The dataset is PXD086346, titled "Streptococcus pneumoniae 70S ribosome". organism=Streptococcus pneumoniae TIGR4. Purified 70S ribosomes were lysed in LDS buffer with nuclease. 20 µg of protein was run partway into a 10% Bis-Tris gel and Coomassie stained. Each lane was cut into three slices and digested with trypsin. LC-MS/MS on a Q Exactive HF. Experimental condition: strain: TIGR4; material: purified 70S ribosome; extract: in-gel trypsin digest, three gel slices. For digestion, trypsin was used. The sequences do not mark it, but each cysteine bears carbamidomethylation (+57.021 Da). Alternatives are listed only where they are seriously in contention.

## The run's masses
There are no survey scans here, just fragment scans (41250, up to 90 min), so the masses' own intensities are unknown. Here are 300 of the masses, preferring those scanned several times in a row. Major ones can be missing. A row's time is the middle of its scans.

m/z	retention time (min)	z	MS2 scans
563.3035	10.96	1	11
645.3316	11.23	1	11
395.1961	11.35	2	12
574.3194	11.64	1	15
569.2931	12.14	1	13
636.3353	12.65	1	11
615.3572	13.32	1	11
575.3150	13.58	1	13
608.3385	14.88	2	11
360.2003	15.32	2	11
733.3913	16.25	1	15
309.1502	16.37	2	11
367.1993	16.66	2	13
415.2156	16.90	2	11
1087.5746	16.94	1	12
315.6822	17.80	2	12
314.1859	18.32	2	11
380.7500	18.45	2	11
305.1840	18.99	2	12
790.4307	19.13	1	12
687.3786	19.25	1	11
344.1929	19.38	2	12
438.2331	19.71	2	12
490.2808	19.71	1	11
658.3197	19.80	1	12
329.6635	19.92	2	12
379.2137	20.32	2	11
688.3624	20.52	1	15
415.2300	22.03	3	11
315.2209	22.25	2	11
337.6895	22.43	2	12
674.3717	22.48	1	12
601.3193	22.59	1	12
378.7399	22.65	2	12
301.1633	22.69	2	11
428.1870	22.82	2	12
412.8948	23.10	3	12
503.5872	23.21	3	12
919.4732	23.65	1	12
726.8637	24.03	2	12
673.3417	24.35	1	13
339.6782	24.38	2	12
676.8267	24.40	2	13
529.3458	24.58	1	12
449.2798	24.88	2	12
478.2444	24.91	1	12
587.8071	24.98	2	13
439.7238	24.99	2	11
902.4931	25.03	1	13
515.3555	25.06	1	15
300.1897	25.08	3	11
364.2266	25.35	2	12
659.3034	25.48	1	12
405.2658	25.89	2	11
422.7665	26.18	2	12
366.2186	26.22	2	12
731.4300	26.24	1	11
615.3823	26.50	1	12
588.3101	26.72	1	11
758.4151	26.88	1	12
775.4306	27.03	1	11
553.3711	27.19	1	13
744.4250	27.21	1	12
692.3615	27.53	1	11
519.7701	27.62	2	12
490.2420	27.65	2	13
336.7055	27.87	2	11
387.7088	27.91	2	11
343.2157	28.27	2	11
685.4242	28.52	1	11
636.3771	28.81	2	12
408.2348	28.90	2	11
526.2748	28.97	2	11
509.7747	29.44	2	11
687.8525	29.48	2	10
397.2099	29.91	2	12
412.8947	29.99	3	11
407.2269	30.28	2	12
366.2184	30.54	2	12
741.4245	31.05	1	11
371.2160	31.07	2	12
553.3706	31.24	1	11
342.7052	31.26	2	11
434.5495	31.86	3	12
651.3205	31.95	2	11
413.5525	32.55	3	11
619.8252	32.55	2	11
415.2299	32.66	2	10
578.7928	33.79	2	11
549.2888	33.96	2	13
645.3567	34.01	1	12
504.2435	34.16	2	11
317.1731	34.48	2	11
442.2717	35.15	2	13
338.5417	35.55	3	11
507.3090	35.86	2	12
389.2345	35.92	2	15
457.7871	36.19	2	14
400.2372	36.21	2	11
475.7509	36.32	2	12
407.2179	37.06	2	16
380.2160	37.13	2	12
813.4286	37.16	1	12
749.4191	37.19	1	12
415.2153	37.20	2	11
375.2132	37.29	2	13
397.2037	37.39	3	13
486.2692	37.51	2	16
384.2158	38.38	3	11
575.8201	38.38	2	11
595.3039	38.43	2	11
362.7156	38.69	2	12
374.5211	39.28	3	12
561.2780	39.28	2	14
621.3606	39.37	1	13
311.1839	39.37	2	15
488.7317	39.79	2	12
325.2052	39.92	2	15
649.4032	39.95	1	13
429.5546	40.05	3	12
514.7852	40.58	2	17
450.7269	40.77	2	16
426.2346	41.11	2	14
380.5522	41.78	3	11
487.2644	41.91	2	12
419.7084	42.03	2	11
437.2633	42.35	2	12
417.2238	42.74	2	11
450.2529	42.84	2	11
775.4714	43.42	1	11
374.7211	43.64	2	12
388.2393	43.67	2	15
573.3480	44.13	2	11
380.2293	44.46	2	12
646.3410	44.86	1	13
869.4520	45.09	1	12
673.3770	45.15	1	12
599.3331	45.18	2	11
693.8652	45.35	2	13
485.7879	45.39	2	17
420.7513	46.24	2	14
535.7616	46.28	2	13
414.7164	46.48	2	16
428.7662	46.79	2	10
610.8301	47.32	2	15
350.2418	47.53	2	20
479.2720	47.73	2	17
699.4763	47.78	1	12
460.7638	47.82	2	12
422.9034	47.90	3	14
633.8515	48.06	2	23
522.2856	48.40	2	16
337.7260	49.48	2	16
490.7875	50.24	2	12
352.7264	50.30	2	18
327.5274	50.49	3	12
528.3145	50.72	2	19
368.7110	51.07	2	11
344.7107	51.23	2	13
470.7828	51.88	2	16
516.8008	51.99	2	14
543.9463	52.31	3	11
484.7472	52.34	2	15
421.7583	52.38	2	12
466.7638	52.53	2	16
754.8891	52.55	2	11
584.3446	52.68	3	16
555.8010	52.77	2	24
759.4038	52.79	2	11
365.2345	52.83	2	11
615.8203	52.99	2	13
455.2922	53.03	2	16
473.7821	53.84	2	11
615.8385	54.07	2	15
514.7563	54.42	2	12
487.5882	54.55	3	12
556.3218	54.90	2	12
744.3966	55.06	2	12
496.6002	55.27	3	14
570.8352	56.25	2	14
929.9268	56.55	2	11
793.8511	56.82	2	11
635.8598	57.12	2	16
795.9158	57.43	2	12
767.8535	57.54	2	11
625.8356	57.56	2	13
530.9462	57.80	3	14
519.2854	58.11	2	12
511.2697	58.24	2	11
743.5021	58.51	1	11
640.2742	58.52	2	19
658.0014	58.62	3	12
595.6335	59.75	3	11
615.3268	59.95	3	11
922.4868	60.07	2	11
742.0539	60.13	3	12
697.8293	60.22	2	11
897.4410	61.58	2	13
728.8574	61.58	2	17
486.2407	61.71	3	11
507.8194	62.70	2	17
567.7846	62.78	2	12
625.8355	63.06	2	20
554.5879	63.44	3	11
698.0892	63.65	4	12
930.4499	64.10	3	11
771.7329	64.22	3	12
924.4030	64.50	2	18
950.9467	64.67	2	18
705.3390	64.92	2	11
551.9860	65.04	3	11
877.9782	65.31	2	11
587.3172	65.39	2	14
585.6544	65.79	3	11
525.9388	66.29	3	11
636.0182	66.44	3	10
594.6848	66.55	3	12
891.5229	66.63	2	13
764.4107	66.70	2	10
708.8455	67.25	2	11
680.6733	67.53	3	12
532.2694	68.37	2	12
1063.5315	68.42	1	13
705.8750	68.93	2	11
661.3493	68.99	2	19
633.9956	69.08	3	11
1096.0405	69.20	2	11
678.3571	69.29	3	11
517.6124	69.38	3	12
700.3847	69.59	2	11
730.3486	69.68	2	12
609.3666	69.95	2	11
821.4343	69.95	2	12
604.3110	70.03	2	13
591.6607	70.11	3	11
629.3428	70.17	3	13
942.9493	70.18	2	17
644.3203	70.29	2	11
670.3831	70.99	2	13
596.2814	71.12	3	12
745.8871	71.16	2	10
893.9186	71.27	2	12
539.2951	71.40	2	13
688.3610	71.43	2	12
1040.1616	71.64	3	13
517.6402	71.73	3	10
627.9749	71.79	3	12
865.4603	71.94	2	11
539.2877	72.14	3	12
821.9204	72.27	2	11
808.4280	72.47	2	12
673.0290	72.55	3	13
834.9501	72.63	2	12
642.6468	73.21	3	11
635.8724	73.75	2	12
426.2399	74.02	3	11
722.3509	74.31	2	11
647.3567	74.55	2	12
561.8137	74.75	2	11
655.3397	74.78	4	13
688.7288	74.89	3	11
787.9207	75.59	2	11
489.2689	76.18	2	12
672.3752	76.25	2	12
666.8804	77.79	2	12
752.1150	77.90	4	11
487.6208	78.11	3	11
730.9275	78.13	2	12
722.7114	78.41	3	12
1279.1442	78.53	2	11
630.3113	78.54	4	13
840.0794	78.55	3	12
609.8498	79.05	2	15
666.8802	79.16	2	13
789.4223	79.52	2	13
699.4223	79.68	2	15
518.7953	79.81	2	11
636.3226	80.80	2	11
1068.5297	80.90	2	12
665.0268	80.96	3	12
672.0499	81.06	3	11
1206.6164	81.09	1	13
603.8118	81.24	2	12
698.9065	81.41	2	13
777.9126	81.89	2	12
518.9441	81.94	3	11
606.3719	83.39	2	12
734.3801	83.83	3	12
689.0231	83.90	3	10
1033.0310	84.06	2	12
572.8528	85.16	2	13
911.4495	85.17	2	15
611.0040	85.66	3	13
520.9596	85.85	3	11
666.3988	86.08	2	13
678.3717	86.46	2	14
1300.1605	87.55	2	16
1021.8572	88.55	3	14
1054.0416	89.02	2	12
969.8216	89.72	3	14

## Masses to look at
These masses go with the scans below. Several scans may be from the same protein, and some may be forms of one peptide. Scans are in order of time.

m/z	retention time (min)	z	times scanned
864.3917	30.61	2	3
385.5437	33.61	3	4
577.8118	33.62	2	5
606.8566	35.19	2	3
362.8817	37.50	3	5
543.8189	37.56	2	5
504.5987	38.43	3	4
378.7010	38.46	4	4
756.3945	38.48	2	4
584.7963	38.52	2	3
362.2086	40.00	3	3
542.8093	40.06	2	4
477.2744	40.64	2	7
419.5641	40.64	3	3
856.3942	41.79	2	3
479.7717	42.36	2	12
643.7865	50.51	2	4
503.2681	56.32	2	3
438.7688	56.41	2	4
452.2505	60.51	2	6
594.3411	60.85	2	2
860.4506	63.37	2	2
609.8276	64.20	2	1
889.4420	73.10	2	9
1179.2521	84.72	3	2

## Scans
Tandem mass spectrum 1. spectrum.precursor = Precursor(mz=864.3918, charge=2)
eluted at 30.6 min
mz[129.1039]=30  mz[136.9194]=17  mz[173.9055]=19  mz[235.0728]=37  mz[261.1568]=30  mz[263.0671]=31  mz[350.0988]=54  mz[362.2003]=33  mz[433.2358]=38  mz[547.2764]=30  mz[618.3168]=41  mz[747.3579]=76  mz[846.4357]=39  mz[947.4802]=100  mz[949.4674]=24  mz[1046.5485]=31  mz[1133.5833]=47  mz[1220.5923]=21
Peptide call: ASSM[+15.9949]DSSVTVEANATNK
Certainty: high, 99%
Runners-up: -
Protein: Oligopeptide transport system permease protein AmiC (amiC, P0A4M7)
Peak assignments:
947.4802: y(9)
747.3579: y(7)
350.0988: int(SM[+15.9949]D)
1133.5833: y(11)
618.3168: y(6)
846.4357: y(8)
433.2358: y(4)
235.0728: int(SM[+15.9949])
362.2003: y(3)
1046.5485: y(10)
263.0671: int(M[+15.9949]D)
547.2764: y(5)
261.1568: y(2)
1220.5923: y(12)

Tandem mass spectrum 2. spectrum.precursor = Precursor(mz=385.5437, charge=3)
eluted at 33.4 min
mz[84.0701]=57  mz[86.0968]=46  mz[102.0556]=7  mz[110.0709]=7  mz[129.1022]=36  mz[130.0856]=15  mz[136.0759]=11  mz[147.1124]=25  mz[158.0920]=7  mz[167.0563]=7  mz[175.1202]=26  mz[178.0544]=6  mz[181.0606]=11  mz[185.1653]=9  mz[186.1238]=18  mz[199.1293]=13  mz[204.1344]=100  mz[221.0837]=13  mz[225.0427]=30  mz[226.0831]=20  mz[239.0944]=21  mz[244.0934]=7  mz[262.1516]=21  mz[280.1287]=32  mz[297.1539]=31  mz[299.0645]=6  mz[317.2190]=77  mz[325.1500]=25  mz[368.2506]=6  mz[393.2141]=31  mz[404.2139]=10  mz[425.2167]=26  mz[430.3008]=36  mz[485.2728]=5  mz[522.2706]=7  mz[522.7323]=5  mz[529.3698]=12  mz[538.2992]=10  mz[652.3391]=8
Peptide call: KTSSVNIYSR
Certainty: high, 99%
Runners-up: -
Protein: Oligopeptide transport system permease protein AmiC (amiC, P0A4M7)
Peak assignments:
86.0968: immonium L/I
425.2167: y(3)
175.1202: y(1)
262.1516: y(2)
136.0759: immonium Y
538.2992: y(4)
404.2139: b(4)
652.3391: y(5)
158.0920: y(1)-NH3
485.2728: b(5)-H2O

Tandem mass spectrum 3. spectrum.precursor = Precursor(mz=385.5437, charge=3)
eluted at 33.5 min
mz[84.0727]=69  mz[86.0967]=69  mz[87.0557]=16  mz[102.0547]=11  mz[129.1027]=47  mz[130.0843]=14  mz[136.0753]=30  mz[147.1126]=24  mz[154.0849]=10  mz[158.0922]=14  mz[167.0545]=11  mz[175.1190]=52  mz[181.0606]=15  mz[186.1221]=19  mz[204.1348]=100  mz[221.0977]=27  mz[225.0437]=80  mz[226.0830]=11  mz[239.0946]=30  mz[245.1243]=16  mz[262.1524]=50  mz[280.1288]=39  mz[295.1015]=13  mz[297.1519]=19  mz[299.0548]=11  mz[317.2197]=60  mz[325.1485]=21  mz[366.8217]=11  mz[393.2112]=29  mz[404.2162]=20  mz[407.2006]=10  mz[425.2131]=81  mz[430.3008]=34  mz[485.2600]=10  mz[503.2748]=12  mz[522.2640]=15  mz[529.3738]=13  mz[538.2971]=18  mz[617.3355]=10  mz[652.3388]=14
The same precursor as scan 2 and at about the same time. Shared peaks include that scan's b(4), y(1), y(2), y(3), y(4) and y(5).
Peptide call: KTSSVNIYSR
Certainty: high, 99%
Runners-up: -
Protein: Oligopeptide transport system permease protein AmiC (amiC, P0A4M7)
Peak assignments:
425.2131: y(3)
86.0967: immonium L/I
175.1190: y(1)
262.1524: y(2)
136.0753: immonium Y
404.2162: b(4)
538.2971: y(4)
245.1243: y(2)-NH3
87.0557: immonium N
158.0922: y(1)-NH3
652.3388: y(5)
503.2748: b(5)
617.3355: b(6)
407.2006: y(3)-H2O

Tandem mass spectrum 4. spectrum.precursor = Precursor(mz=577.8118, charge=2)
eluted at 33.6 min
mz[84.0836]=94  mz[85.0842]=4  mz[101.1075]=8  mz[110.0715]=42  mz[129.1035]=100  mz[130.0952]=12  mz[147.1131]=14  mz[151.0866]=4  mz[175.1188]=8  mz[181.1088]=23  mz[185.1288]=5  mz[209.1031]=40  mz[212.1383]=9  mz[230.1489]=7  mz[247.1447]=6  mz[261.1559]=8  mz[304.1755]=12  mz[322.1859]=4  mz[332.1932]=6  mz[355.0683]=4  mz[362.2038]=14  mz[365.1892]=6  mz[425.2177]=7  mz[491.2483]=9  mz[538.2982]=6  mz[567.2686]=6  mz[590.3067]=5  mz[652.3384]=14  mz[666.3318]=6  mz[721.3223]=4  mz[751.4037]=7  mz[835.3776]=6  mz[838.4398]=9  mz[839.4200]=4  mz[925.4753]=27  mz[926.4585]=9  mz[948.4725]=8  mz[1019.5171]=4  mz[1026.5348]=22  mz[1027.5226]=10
The same neutral mass as scan 2, at another charge and at about the same time. Shared peaks include that scan's y(1), y(3), y(4) and y(5).
Peptide call: KTSSVNIYSR
Certainty: high, 99%
Runners-up: -
Protein: Oligopeptide transport system permease protein AmiC (amiC, P0A4M7)
Peak assignments:
925.4753: y(8)
1026.5348: y(9)
652.3384: y(5)
838.4398: y(7)
212.1383: b(2)-H2O
101.1075: a(1)
175.1188: y(1)
230.1489: b(2)
751.4037: y(6)
425.2177: y(3)
538.2982: y(4)
Probably co-isolated: HAINMVESGAK, charge 2, m/z 578.79; its peaks: y(1) 147.1131, b(2) 209.1031, b(3) 322.1859, y(4) 362.2038, y(5) 491.2483, b(5) 567.2686, y(10) 1019.5171

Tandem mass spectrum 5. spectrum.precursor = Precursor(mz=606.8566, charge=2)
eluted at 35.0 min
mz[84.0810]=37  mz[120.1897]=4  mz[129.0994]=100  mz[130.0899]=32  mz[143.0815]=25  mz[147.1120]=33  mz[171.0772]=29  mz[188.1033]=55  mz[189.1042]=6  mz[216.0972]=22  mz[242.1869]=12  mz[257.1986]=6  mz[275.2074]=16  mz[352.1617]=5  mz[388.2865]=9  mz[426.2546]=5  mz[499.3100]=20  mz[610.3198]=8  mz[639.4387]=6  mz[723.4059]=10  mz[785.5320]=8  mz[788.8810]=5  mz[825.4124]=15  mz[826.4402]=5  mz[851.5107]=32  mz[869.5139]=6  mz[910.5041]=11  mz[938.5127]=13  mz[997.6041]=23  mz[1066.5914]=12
Peptide call: NTPDRLQLKK
Certainty: high, 99%
Runners-up: -
Protein: Large ribosomal subunit protein bL33C (rpmG3, P61360)
Peak assignments:
188.1033: a(2)
84.0810: immonium K-NH3
147.1120: y(1)
997.6041: y(8)
216.0972: b(2)
499.3100: y(8)^2
275.2074: y(2)
825.4124: b(7)
938.5127: b(8)
1066.5914: b(9)
910.5041: a(8)
723.4059: int(PDRLQL)
388.2865: y(3)
785.5320: y(6)
189.1042: a(2) M+1

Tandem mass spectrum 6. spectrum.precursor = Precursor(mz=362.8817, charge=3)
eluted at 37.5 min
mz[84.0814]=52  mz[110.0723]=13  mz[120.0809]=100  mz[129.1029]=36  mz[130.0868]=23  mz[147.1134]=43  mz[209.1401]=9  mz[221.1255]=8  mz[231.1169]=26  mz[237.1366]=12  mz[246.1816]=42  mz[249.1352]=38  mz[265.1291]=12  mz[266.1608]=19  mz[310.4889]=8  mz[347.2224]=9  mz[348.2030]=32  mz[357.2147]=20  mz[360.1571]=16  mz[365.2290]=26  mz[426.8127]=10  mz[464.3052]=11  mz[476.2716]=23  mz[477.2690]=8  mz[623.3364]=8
Peptide call: KHVVFTEVK
Certainty: high, 99%
Runners-up: -
Protein: Large ribosomal subunit protein bL33C (rpmG3, P61360)
Peak assignments:
120.0809: immonium F
84.0814: immonium K-NH3
147.1134: y(1)
246.1816: y(2)
249.1352: b(2)-NH3
129.1029: y(1)-H2O
348.2030: b(3)-NH3
365.2290: b(3)
476.2716: y(4)
130.0868: y(1)-NH3
357.2147: y(3)-H2O
266.1608: b(2)
110.0723: immonium H
237.1366: int(HV)
347.2224: b(3)-H2O
209.1401: int(HV-CO)
623.3364: y(5)

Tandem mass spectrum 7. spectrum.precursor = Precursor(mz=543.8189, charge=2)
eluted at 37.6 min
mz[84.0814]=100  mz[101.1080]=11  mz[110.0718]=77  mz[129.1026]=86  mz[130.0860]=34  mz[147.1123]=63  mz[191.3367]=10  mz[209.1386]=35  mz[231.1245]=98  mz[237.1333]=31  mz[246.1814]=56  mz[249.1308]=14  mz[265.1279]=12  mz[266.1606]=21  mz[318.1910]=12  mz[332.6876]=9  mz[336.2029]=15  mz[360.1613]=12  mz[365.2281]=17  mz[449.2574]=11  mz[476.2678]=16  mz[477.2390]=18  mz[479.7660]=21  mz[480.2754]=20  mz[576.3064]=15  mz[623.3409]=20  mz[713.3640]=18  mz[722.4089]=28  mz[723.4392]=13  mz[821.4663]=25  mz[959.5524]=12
Same neutral mass as scan 6, in a different charge state and at about the same time. Shared peaks include that scan's b(2), b(3), y(1), y(2), y(4) and y(5).
Peptide call: KHVVFTEVK
Certainty: high, 99%
Runners-up: -
Protein: Large ribosomal subunit protein bL33C (rpmG3, P61360)
Peak assignments:
84.0814: immonium K-NH3
129.1026: y(1)-H2O
110.0718: immonium H
147.1123: y(1)
246.1814: y(2)
209.1386: int(HV-CO)
130.0860: y(1)-NH3
237.1333: int(HV)
722.4089: y(6)
821.4663: y(7)
266.1606: b(2)
479.7660: y(8)^2
623.3409: y(5)
365.2281: b(3)
476.2678: y(4)
336.2029: int(HVV)
249.1308: b(2)-NH3
101.1080: a(1)

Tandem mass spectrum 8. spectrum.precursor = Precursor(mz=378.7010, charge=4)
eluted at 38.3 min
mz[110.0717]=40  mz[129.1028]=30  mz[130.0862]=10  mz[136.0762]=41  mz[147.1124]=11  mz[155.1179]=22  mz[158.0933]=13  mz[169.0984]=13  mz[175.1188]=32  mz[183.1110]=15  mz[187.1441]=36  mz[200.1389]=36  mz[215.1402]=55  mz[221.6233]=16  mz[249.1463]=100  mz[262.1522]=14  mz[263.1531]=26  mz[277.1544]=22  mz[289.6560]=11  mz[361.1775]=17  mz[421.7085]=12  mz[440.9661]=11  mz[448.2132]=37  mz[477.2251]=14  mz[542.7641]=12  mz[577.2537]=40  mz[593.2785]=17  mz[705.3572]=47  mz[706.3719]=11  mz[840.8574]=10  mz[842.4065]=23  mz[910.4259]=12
Peptide call: VNITLEHKESGER
Certainty: high, 99%
Runners-up: -
Protein: Large ribosomal subunit protein bL33C (rpmG3, P61360)
Peak assignments:
705.3572: y(6)
110.0717: immonium H
577.2537: y(5)
448.2132: y(4)
175.1188: y(1)
842.4065: y(7)
361.1775: y(3)
477.2251: y(8)-H2O^2
158.0933: y(1)-NH3
421.7085: y(7)^2
542.7641: y(9)^2

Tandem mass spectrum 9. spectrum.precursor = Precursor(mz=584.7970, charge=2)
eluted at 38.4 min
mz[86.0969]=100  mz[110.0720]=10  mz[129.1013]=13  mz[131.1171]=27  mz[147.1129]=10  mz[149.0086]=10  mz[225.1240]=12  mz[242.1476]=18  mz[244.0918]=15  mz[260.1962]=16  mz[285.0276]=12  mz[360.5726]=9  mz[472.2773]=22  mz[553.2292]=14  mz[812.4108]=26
Peptide call: IQDPENPDLK
Certainty: high, 99%
Runners-up: -
Protein: Oligopeptide transport system permease protein AmiC (amiC, P0A4M7)
Peak assignments:
86.0969: immonium L/I
812.4108: y(7)
472.2773: y(4)
242.1476: b(2)
260.1962: y(2)
244.0918: int(QD)
129.1013: y(1)-H2O
225.1240: b(2)-NH3
147.1129: y(1)

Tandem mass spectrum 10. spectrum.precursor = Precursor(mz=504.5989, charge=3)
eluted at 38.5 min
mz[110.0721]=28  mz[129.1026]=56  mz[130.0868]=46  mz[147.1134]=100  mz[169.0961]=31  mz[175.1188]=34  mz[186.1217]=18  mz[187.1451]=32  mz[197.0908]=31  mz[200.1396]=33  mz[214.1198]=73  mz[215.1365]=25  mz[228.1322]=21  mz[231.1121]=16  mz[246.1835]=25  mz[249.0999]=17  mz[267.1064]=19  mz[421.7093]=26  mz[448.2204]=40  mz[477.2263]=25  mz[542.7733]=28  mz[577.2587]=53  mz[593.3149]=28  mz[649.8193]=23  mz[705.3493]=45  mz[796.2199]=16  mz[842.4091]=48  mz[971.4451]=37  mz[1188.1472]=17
Same neutral mass as scan 8, at another charge and at about the same time. The peaks in common include that scan's y(1), y(4), y(5), y(6), y(7), y(7)^2 and y(9)^2.
Peptide call: VNITLEHKESGER
Certainty: high, 99%
Runners-up: -
Protein: Large ribosomal subunit protein bL33C (rpmG3, P61360)
Peak assignments:
214.1198: b(2)
577.2587: y(5)
842.4091: y(7)
705.3493: y(6)
448.2204: y(4)
971.4451: y(8)
175.1188: y(1)
200.1396: int(NI-CO)
197.0908: b(2)-NH3
110.0721: immonium H
542.7733: y(9)^2
421.7093: y(7)^2
477.2263: y(8)-H2O^2
228.1322: int(NI)
267.1064: int(EH)
186.1217: a(2)
249.0999: int(EH-H2O)

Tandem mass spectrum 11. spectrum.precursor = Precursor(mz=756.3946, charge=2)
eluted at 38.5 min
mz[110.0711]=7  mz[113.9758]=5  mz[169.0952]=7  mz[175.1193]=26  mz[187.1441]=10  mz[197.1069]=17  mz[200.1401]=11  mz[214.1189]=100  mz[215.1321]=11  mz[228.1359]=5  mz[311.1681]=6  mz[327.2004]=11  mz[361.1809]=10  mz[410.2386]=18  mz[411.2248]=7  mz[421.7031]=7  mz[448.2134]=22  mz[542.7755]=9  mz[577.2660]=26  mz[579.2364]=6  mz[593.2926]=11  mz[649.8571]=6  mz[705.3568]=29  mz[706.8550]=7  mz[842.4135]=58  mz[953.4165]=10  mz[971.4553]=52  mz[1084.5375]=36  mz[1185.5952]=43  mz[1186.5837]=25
Same neutral mass as scan 10, at another charge and at about the same time. The peaks in common include that scan's y(1), y(4), y(5), y(6), y(7), y(7)^2, y(8) and y(9)^2.
Peptide call: VNITLEHKESGER
Certainty: high, 99%
Runners-up: -
Protein: Large ribosomal subunit protein bL33C (rpmG3, P61360)
Peak assignments:
214.1189: b(2)
842.4135: y(7)
971.4553: y(8)
1185.5952: y(10)
1084.5375: y(9)
705.3568: y(6)
577.2660: y(5)
175.1193: y(1)
448.2134: y(4)
410.2386: b(4)-H2O
327.2004: b(3)
593.2926: y(10)^2
200.1401: int(NI-CO)
361.1809: y(3)
542.7755: y(9)^2
110.0711: immonium H
706.8550: y(12)^2
421.7031: y(7)^2
411.2248: b(4)-NH3
228.1359: int(NI)

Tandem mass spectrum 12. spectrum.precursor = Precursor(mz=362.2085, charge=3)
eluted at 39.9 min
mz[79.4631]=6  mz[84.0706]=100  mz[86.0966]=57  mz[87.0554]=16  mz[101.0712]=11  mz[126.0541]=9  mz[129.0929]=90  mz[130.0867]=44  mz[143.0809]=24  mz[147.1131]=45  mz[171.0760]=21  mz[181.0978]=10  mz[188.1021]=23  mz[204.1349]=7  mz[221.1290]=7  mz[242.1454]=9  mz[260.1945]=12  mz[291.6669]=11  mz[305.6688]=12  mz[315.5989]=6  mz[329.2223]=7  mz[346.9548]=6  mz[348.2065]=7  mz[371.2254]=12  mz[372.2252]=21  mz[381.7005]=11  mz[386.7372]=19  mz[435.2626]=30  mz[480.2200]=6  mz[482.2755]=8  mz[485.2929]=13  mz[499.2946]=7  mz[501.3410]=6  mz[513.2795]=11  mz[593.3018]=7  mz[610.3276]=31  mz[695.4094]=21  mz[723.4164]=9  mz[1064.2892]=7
Compared with scan 5, the neutral mass is about 128.09 Da lighter. Recurring here: that scan's y(1). Moved by the same mass, divided by the ion's charge: that scan's y(3) to 260.1945 (y(2) here), y(8)^2 to 435.2626 (y(7)^2 here).
Peptide call: NTPDRLQLK
Certainty: high, 99%
Runners-up: -
Protein: Large ribosomal subunit protein bL33C (rpmG3, P61360)
Peak assignments:
86.0966: immonium L/I
147.1131: y(1)
130.0867: y(1)-NH3
610.3276: int(PDRLQ)
435.2626: y(7)^2
188.1021: a(2)
386.7372: y(6)^2
87.0554: a(1)
371.2254: y(3)-NH3
260.1945: y(2)
101.0712: immonium Q
513.2795: int(DRLQ)
723.4164: int(PDRLQL)
329.2223: y(5)^2
501.3410: y(4)

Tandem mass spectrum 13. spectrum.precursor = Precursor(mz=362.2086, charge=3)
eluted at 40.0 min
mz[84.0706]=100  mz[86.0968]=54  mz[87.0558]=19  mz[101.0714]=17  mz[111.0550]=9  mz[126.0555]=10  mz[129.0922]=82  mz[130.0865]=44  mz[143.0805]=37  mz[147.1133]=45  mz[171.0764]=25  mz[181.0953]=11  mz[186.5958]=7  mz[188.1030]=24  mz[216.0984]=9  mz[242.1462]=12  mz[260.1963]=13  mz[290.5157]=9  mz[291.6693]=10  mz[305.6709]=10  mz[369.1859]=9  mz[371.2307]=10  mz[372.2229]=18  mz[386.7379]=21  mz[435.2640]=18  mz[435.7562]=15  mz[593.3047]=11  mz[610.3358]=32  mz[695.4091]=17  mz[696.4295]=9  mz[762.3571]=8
Same precursor as scan 12 and at about the same time. Shared peaks include scan 12's y(1), y(2), y(6)^2 and y(7)^2.
Peptide call: NTPDRLQLK
Certainty: high, 99%
Runners-up: -
Protein: Large ribosomal subunit protein bL33C (rpmG3, P61360)
Peak assignments:
86.0968: immonium L/I
147.1133: y(1)
130.0865: y(1)-NH3
610.3358: int(PDRLQ)
188.1030: a(2)
386.7379: y(6)^2
87.0558: a(1)
435.2640: y(7)^2
101.0714: immonium Q
260.1963: y(2)
371.2307: y(3)-NH3
216.0984: b(2)
369.1859: int(PDR)

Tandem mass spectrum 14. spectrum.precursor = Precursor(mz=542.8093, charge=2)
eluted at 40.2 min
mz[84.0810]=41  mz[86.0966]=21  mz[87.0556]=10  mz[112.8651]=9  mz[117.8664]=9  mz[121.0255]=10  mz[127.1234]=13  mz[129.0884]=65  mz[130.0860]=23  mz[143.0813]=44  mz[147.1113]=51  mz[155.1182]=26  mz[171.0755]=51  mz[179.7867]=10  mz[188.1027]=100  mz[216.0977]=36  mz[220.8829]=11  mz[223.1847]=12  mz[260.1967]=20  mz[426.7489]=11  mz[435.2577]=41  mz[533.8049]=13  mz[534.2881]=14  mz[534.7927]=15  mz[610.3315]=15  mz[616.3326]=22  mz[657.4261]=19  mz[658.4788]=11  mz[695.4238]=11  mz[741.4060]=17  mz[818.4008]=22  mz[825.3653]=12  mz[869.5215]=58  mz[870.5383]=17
Same neutral mass as scan 13, in a different charge state and at about the same time. Recurring here: that scan's b(2), y(1), y(2) and y(7)^2.
Peptide call: NTPDRLQLK
Certainty: fairly high, 90%
Runners-up: -
Protein: Large ribosomal subunit protein bL33C (rpmG3, P61360)
Peak assignments:
188.1027: a(2)
869.5215: y(7)
147.1113: y(1)
84.0810: immonium K-NH3
435.2577: y(7)^2
216.0977: b(2)
130.0860: y(1)-NH3
86.0966: immonium L/I
260.1967: y(2)
534.7927: prec-NH3^2 M+1
610.3315: int(PDRLQ)
534.2881: prec-NH3^2
533.8049: prec-H2O^2
426.7489: y(7)-NH3^2
87.0556: a(1)

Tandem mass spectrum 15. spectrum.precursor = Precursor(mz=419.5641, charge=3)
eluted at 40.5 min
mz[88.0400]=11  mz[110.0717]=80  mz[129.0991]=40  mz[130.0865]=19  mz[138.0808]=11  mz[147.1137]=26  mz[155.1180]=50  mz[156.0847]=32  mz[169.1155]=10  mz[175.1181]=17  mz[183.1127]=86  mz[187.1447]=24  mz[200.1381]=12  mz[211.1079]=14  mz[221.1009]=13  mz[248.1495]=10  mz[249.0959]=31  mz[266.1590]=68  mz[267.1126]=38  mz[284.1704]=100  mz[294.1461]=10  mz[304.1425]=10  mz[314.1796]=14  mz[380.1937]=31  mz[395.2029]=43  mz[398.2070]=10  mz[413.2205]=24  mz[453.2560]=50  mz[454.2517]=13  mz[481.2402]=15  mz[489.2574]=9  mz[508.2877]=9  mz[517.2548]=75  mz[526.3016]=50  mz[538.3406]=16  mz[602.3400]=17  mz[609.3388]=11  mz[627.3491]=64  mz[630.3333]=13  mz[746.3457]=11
Peptide call: M[+15.9949]RVNITLEHK
Certainty: high, 99%
Runners-up: -
Protein: Large ribosomal subunit protein bL33C (rpmG3, P61360)
Peak assignments:
284.1704: y(2)
110.0717: immonium H
517.2548: b(4)
627.3491: y(5)
526.3016: y(4)
453.2560: b(4)-CH4SO
395.2029: y(3)-H2O
267.1126: int(EH)
380.1937: int(LEH)
147.1137: y(1)
413.2205: y(3)
130.0865: y(1)-NH3
481.2402: int(TLEH)
314.1796: y(5)^2
630.3333: b(5)
609.3388: y(5)-H2O
304.1425: b(2)
508.2877: y(4)-H2O

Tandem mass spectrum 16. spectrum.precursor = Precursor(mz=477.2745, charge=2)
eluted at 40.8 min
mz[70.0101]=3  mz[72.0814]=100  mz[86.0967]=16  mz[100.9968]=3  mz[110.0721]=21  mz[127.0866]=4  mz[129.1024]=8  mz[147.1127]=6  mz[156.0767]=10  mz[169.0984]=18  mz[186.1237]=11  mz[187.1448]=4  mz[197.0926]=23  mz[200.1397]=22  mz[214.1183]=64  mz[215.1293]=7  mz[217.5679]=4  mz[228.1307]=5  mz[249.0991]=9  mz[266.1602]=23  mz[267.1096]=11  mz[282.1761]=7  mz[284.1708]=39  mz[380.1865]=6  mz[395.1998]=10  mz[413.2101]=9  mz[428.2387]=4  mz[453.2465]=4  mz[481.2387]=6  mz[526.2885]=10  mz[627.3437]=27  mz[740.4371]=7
Compared with scan 11, this peptide measures about 558.24 Da lighter. Shared peaks include that scan's b(2). Shifted by that mass: that scan's y(6) to 147.1127 (y(1) here), y(7) to 284.1708 (y(2) here), y(8) to 413.2101 (y(3) here), y(9) to 526.2885 (y(4) here), y(10) to 627.3437 (y(5) here).
Peptide call: VNITLEHK
Certainty: high, 99%
Runners-up: -
Protein: Large ribosomal subunit protein bL33C (rpmG3, P61360)
Peak assignments:
72.0814: immonium V
214.1183: b(2)
284.1708: y(2)
627.3437: y(5)
266.1602: y(2)-H2O
197.0926: b(2)-NH3
110.0721: immonium H
86.0967: immonium L/I
267.1096: int(EH)
186.1237: a(2)
526.2885: y(4)
395.1998: y(3)-H2O
413.2101: y(3)
249.0991: int(EH-H2O)
129.1024: y(1)-H2O
740.4371: y(6)
147.1127: y(1)
481.2387: int(TLEH)

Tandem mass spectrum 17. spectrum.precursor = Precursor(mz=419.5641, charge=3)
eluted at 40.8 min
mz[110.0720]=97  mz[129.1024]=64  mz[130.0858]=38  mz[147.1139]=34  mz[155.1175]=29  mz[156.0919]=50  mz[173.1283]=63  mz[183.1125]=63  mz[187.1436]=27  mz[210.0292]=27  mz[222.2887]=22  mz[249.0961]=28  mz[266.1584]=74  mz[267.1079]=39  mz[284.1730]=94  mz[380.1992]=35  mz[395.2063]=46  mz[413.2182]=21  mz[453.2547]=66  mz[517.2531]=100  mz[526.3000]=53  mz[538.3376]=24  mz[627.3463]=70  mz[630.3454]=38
The same precursor as scan 15 and at about the same time. Recurring here: that scan's b(4), b(5), y(1), y(2), y(3), y(4) and y(5).
Peptide call: M[+15.9949]RVNITLEHK
Certainty: high, 99%
Runners-up: -
Protein: Large ribosomal subunit protein bL33C (rpmG3, P61360)
Peak assignments:
517.2531: b(4)
110.0720: immonium H
284.1730: y(2)
627.3463: y(5)
129.1024: y(1)-H2O
526.3000: y(4)
395.2063: y(3)-H2O
267.1079: int(EH)
630.3454: b(5)
130.0858: y(1)-NH3
147.1139: y(1)
413.2182: y(3)

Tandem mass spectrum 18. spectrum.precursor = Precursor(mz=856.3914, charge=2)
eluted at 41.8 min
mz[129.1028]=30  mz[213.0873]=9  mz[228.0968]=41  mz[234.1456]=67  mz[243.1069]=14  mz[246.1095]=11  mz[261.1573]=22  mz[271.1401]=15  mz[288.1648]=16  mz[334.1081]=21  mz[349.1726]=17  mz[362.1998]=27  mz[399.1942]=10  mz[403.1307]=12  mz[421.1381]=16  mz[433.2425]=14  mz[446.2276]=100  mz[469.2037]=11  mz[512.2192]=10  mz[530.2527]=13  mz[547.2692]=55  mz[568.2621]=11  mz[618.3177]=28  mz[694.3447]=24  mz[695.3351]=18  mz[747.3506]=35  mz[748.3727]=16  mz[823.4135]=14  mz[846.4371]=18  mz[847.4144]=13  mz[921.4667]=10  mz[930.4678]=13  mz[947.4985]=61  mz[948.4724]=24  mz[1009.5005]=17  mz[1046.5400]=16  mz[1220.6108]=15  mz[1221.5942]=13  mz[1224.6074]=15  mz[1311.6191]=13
Compared with scan 1, the neutral mass is about 16.00 Da lighter. Recurring here: that scan's y(2), y(3), y(4), y(6), y(7), y(8), y(10) and y(12).
Peptide call: ASSMDSSVTVEANATNK
Certainty: high, 99%
Runners-up: -
Protein: Oligopeptide transport system permease protein AmiC (amiC, P0A4M7)
Peak assignments:
228.0968: b(3)-H2O
747.3506: y(7)
129.1028: y(1)-H2O
618.3177: y(6)
362.1998: y(3)
261.1573: y(2)
334.1081: int(SMD)
846.4371: y(8)
1046.5400: y(10)
421.1381: int(SSMD)
1220.6108: y(12)
433.2425: y(4)
930.4678: y(9)-NH3
530.2527: y(5)-NH3
246.1095: b(3)
Probably co-isolated: VGNQSSQSVQFTPDSK, charge 2, m/z 854.91; its peaks: y(2) 234.1456, b(3) 271.1401, y(3) 349.1726, y(4) 446.2276, y(5) 547.2692, y(6) 694.3447, y(8) 921.4667

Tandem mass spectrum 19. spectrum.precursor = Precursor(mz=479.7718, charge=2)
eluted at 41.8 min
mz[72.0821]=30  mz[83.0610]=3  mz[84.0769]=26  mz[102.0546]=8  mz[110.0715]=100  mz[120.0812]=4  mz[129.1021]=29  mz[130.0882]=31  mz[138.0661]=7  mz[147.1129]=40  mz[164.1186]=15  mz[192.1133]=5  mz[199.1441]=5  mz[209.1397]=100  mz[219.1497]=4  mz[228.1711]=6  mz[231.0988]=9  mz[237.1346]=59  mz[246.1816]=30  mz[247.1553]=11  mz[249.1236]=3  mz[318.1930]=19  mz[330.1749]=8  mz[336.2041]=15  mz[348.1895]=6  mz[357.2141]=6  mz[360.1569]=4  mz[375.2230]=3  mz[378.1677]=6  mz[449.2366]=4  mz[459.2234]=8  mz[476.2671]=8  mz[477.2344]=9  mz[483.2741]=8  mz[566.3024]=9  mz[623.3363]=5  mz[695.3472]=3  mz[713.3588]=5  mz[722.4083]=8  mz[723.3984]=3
Against scan 7, the neutral mass is about 128.09 Da lighter. Shared peaks include that scan's y(1), y(2), y(4), y(5) and y(6). Moved by the same mass: that scan's b(3) to 237.1346 (b(2) here).
Peptide call: HVVFTEVK
Certainty: high, 99%
Runners-up: -
Protein: Large ribosomal subunit protein bL33C (rpmG3, P61360)
Peak assignments:
110.0715: immonium H
209.1397: a(2)
237.1346: b(2)
147.1129: y(1)
130.0882: y(1)-NH3
246.1816: y(2)
72.0821: immonium V
129.1021: y(1)-H2O
318.1930: b(3)-H2O
336.2041: b(3)
477.2344: int(VFTE)
231.0988: int(TE)
566.3024: b(5)-H2O
102.0546: immonium E
722.4083: y(6)
483.2741: b(4)
476.2671: y(4)
378.1677: int(FTE)
357.2141: y(3)-H2O
228.1711: y(2)-H2O
348.1895: int(VFT)
199.1441: int(VV)
623.3363: y(5)
713.3588: b(6)
360.1569: int(FTE-H2O)
120.0812: immonium F
695.3472: b(6)-H2O
375.2230: y(3)
249.1236: int(FT)

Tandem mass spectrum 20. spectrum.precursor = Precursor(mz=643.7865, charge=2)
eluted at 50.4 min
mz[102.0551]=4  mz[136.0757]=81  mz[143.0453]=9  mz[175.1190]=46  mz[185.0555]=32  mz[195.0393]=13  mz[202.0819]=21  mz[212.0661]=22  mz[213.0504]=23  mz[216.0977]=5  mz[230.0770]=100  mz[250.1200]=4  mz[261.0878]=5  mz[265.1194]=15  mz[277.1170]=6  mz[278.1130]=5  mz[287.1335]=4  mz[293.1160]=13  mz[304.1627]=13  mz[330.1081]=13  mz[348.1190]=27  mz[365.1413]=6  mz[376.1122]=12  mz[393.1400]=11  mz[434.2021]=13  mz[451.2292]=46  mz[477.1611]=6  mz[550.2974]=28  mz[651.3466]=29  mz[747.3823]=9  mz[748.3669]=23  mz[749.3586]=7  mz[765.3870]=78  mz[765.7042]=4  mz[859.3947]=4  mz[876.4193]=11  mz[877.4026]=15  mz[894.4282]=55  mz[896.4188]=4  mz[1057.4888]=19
Peptide call: DNYENTVFER
Certainty: high, 99%
Runners-up: -
Protein: Oligopeptide transport system permease protein AmiC (amiC, P0A4M7)
Peak assignments:
230.0770: b(2)
136.0757: immonium Y
765.3870: y(6)
894.4282: y(7)
451.2292: y(3)
175.1190: y(1)
651.3466: y(5)
550.2974: y(4)
748.3669: y(6)-NH3
213.0504: b(2)-NH3
212.0661: b(2)-H2O
202.0819: a(2)
1057.4888: y(8)
877.4026: y(7)-NH3
304.1627: y(2)
434.2021: y(3)-NH3
376.1122: b(3)-NH3
393.1400: b(3)
876.4193: y(7)-H2O
747.3823: y(6)-H2O
277.1170: int(FE)
365.1413: a(3)
278.1130: int(NY)
216.0977: int(NT)
287.1335: y(2)-NH3
250.1200: int(NY-CO)
102.0551: immonium E

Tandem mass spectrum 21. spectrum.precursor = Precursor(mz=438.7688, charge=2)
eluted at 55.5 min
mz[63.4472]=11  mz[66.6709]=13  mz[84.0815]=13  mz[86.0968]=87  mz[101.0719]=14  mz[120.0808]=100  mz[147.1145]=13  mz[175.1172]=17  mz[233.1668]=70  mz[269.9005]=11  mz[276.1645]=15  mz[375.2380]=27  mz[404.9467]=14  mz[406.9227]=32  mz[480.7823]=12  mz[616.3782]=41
Peptide call: FIQLVTR
Certainty: fairly high, 95%
Runners-up: -
Protein: Cardiolipin synthase (cls, A0A0H2UND2)
Peak assignments:
120.0808: immonium F
86.0968: immonium L/I
233.1668: a(2)
616.3782: y(5)
375.2380: y(3)
175.1172: y(1)
276.1645: y(2)
101.0719: immonium Q

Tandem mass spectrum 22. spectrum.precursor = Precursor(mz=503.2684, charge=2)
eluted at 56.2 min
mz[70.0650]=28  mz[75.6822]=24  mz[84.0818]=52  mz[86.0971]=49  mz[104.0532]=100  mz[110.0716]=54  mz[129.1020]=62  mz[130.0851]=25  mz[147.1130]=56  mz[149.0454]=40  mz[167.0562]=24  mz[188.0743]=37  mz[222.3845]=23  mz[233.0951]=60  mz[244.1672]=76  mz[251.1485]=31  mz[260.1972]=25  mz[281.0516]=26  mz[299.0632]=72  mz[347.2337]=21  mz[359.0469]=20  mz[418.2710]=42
Peptide call: no peptide assigned

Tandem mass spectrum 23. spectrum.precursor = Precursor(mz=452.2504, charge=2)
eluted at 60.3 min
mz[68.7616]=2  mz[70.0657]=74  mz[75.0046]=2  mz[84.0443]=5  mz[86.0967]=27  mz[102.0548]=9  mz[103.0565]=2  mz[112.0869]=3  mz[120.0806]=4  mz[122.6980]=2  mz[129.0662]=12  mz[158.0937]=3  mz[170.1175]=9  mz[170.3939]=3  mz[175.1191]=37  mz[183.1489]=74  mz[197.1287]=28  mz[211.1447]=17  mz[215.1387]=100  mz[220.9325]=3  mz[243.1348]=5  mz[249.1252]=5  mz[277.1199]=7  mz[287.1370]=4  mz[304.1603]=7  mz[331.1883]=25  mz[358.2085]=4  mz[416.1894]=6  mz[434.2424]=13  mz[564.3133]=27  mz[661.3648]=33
Peptide call: EIPIFER
Certainty: low, 50%
Runners-up: -
Protein: Oligopeptide transport system permease protein AmiC (amiC, P0A4M7), if the peptide is right
Peak assignments:
215.1387: a(2)
70.0657: immonium P
183.1489: int(IP-CO)
175.1191: y(1)
661.3648: y(5)
86.0967: immonium L/I
564.3133: y(4)
331.1883: y(5)^2
211.1447: int(IP)
102.0548: a(1)
304.1603: y(2)
277.1199: int(FE)
249.1252: int(FE-CO)
84.0443: immonium E-H2O
243.1348: b(2)
287.1370: y(2)-NH3
120.0806: immonium F
112.0869: immonium R-NH3
158.0937: y(1)-NH3

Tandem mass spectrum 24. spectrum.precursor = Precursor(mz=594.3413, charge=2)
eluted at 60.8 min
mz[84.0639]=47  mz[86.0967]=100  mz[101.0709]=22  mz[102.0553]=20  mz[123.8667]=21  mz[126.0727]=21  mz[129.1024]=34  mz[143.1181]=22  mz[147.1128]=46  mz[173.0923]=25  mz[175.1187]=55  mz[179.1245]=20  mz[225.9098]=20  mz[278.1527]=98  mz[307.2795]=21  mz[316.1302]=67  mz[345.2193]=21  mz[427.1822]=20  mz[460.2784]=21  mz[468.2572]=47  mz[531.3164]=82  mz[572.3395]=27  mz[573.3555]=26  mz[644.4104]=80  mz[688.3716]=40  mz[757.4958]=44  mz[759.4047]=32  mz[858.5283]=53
Peptide call: SNQTLLGVVTR
Certainty: high, 99%
Runners-up: -
Protein: CBS domain-containing protein (SP_1083, A0A0H2UPX2)
Peak assignments:
86.0967: immonium L/I
531.3164: y(5)
644.4104: y(6)
175.1187: y(1)
858.5283: y(8)
757.4958: y(7)
101.0709: immonium Q

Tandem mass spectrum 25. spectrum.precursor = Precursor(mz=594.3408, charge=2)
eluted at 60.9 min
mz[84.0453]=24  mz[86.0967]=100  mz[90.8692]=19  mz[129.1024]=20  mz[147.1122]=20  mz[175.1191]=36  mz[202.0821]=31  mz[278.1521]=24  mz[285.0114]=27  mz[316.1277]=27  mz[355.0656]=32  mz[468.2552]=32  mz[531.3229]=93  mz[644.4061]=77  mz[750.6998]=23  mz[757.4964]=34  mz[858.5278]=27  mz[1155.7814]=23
The same precursor as scan 24 and at about the same time. The peaks in common include that scan's y(1), y(5), y(6), y(7) and y(8).
Peptide call: SNQTLLGVVTR
Certainty: high, 99%
Runners-up: -
Protein: CBS domain-containing protein (SP_1083, A0A0H2UPX2)
Peak assignments:
86.0967: immonium L/I
531.3229: y(5)
644.4061: y(6)
175.1191: y(1)
757.4964: y(7)
202.0821: b(2)
858.5278: y(8)
84.0453: immonium Q-NH3

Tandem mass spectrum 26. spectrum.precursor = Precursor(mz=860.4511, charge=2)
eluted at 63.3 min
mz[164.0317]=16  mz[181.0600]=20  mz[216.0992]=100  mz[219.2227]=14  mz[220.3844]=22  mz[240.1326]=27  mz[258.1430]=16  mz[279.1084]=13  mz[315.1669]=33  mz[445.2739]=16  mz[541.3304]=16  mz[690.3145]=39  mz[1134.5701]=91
Peptide call: SQVSALPTFSEQIGQK
Certainty: fairly high, 90%
Runners-up: -
Protein: CBS domain-containing protein (SP_1083, A0A0H2UPX2)
Peak assignments:
216.0992: b(2)
1134.5701: y(10)
315.1669: b(3)
258.1430: y(2)-NH3
445.2739: y(4)

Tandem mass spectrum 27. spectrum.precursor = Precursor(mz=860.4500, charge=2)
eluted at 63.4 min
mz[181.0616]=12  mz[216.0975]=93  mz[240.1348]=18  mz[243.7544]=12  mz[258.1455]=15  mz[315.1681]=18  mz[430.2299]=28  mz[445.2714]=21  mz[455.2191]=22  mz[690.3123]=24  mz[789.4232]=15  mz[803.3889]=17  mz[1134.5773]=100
Same precursor as scan 26 and at about the same time. The peaks in common include that scan's b(2), b(3), y(4) and y(10).
Peptide call: SQVSALPTFSEQIGQK
Certainty: fairly high, 90%
Runners-up: -
Protein: CBS domain-containing protein (SP_1083, A0A0H2UPX2)
Peak assignments:
1134.5773: y(10)
216.0975: b(2)
690.3123: int(PTFSEQ)
455.2191: b(5)-H2O
445.2714: y(4)
315.1681: b(3)
789.4232: y(7)
258.1455: y(2)-NH3

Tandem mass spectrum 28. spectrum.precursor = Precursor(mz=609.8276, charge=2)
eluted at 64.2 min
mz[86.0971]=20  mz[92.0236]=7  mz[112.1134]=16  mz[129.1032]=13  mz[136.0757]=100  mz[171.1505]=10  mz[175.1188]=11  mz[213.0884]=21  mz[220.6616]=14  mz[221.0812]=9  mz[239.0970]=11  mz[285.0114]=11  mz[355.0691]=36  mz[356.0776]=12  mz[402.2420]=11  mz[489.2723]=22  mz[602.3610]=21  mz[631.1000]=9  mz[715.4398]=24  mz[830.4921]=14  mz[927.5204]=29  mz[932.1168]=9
Peptide call: GAYPDLLSAGVR
Certainty: high, 99%
Runners-up: -
Protein: Cardiolipin synthase (cls, A0A0H2UND2)
Peak assignments:
136.0757: immonium Y
927.5204: y(9)
715.4398: y(7)
489.2723: y(5)
602.3610: y(6)
86.0971: immonium L/I
175.1188: y(1)
402.2420: y(4)

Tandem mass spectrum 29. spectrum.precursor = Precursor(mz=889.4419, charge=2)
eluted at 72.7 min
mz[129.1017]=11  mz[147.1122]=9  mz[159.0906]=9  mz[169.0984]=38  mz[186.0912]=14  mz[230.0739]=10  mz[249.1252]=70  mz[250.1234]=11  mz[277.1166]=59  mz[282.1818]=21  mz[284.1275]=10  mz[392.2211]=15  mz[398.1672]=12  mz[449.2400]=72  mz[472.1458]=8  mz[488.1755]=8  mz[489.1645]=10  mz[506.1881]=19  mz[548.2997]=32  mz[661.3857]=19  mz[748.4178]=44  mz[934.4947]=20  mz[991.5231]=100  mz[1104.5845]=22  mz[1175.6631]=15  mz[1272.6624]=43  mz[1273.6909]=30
Peptide call: FENDPAIGWSLVGSGTK
Certainty: high, 99%
Runners-up: -
Protein: Oligopeptide transport system permease protein AmiC (amiC, P0A4M7)
Peak assignments:
991.5231: y(10)
449.2400: y(5)
249.1252: a(2)
277.1166: b(2)
748.4178: y(8)
169.0984: int(PA)
548.2997: y(6)
1104.5845: y(11)
282.1818: int(PAI)
934.4947: y(9)
661.3857: y(7)
506.1881: b(4)
392.2211: y(4)
1175.6631: y(12)
398.1672: int(NDPA)
129.1017: y(1)-H2O
489.1645: b(4)-NH3
147.1122: y(1)
159.0906: immonium W
488.1755: b(4)-H2O

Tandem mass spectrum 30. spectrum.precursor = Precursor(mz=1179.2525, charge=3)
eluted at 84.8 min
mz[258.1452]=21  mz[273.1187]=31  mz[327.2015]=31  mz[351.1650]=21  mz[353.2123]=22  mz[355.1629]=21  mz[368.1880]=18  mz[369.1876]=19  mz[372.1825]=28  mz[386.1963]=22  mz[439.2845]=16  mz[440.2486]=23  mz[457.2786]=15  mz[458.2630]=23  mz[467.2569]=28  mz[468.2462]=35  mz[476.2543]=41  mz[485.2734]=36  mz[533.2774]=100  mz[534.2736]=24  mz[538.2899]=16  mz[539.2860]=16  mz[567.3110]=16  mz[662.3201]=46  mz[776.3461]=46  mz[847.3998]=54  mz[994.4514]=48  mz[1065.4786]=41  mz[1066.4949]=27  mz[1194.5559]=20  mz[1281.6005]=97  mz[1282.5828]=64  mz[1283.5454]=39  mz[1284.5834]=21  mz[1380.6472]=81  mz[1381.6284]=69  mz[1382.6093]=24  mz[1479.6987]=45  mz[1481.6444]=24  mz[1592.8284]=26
Peptide call: unassigned

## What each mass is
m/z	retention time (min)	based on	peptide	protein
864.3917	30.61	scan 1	ASSM[+15.9949]DSSVTVEANATNK	amiC
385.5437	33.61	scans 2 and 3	KTSSVNIYSR	amiC
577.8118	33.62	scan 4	KTSSVNIYSR	amiC
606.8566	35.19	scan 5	NTPDRLQLKK	rpmG3
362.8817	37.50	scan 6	KHVVFTEVK	rpmG3
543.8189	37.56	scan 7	KHVVFTEVK	rpmG3
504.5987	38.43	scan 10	VNITLEHKESGER	rpmG3
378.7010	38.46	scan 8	VNITLEHKESGER	rpmG3
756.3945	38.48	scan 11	VNITLEHKESGER	rpmG3
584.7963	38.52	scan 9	IQDPENPDLK	amiC
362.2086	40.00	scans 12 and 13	NTPDRLQLK	rpmG3
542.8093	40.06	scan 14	NTPDRLQLK	rpmG3
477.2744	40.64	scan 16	VNITLEHK	rpmG3
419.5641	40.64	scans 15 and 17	M[+15.9949]RVNITLEHK	rpmG3
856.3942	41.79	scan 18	ASSMDSSVTVEANATNK	amiC
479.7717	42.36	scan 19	HVVFTEVK	rpmG3
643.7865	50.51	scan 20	DNYENTVFER	amiC
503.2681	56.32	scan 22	unknown	-
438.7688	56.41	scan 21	FIQLVTR	cls
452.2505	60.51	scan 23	EIPIFER (uncertain)	amiC, if the peptide is right
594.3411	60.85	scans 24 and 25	SNQTLLGVVTR	CBS domain-containing protein (A0A0H2UPX2)
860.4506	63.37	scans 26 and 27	SQVSALPTFSEQIGQK	CBS domain-containing protein (A0A0H2UPX2)
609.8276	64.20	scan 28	GAYPDLLSAGVR	cls
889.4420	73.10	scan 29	FENDPAIGWSLVGSGTK	amiC
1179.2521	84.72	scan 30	unknown	-

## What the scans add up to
- Scans 1, 2, 3, 4, 9, 18, 20 and 29: 5 peptides of Oligopeptide transport system permease protein AmiC (amiC, P0A4M7). These scans cover residues 54-63, 79-95, 148-157, 162-178 and 236-245 of its 498 residues. Scan 23 may belong here too.
- Scans 5, 6, 7, 8, 10, 11, 12, 13, 14, 15, 16, 17 and 19: 7 peptides of Large ribosomal subunit protein bL33C (rpmG3, P61360). These scans cover residues 1-15, 25-34 and 41-49 of its 49 residues.
- Scans 21 and 28: 2 peptides of Cardiolipin synthase (cls, A0A0H2UND2). These scans cover residues 365-383 of its 474 residues.
- Scans 24, 25, 26 and 27: 2 peptides of CBS domain-containing protein (SP_1083, A0A0H2UPX2). These scans cover residues 287-297 and 307-322 of its 425 residues.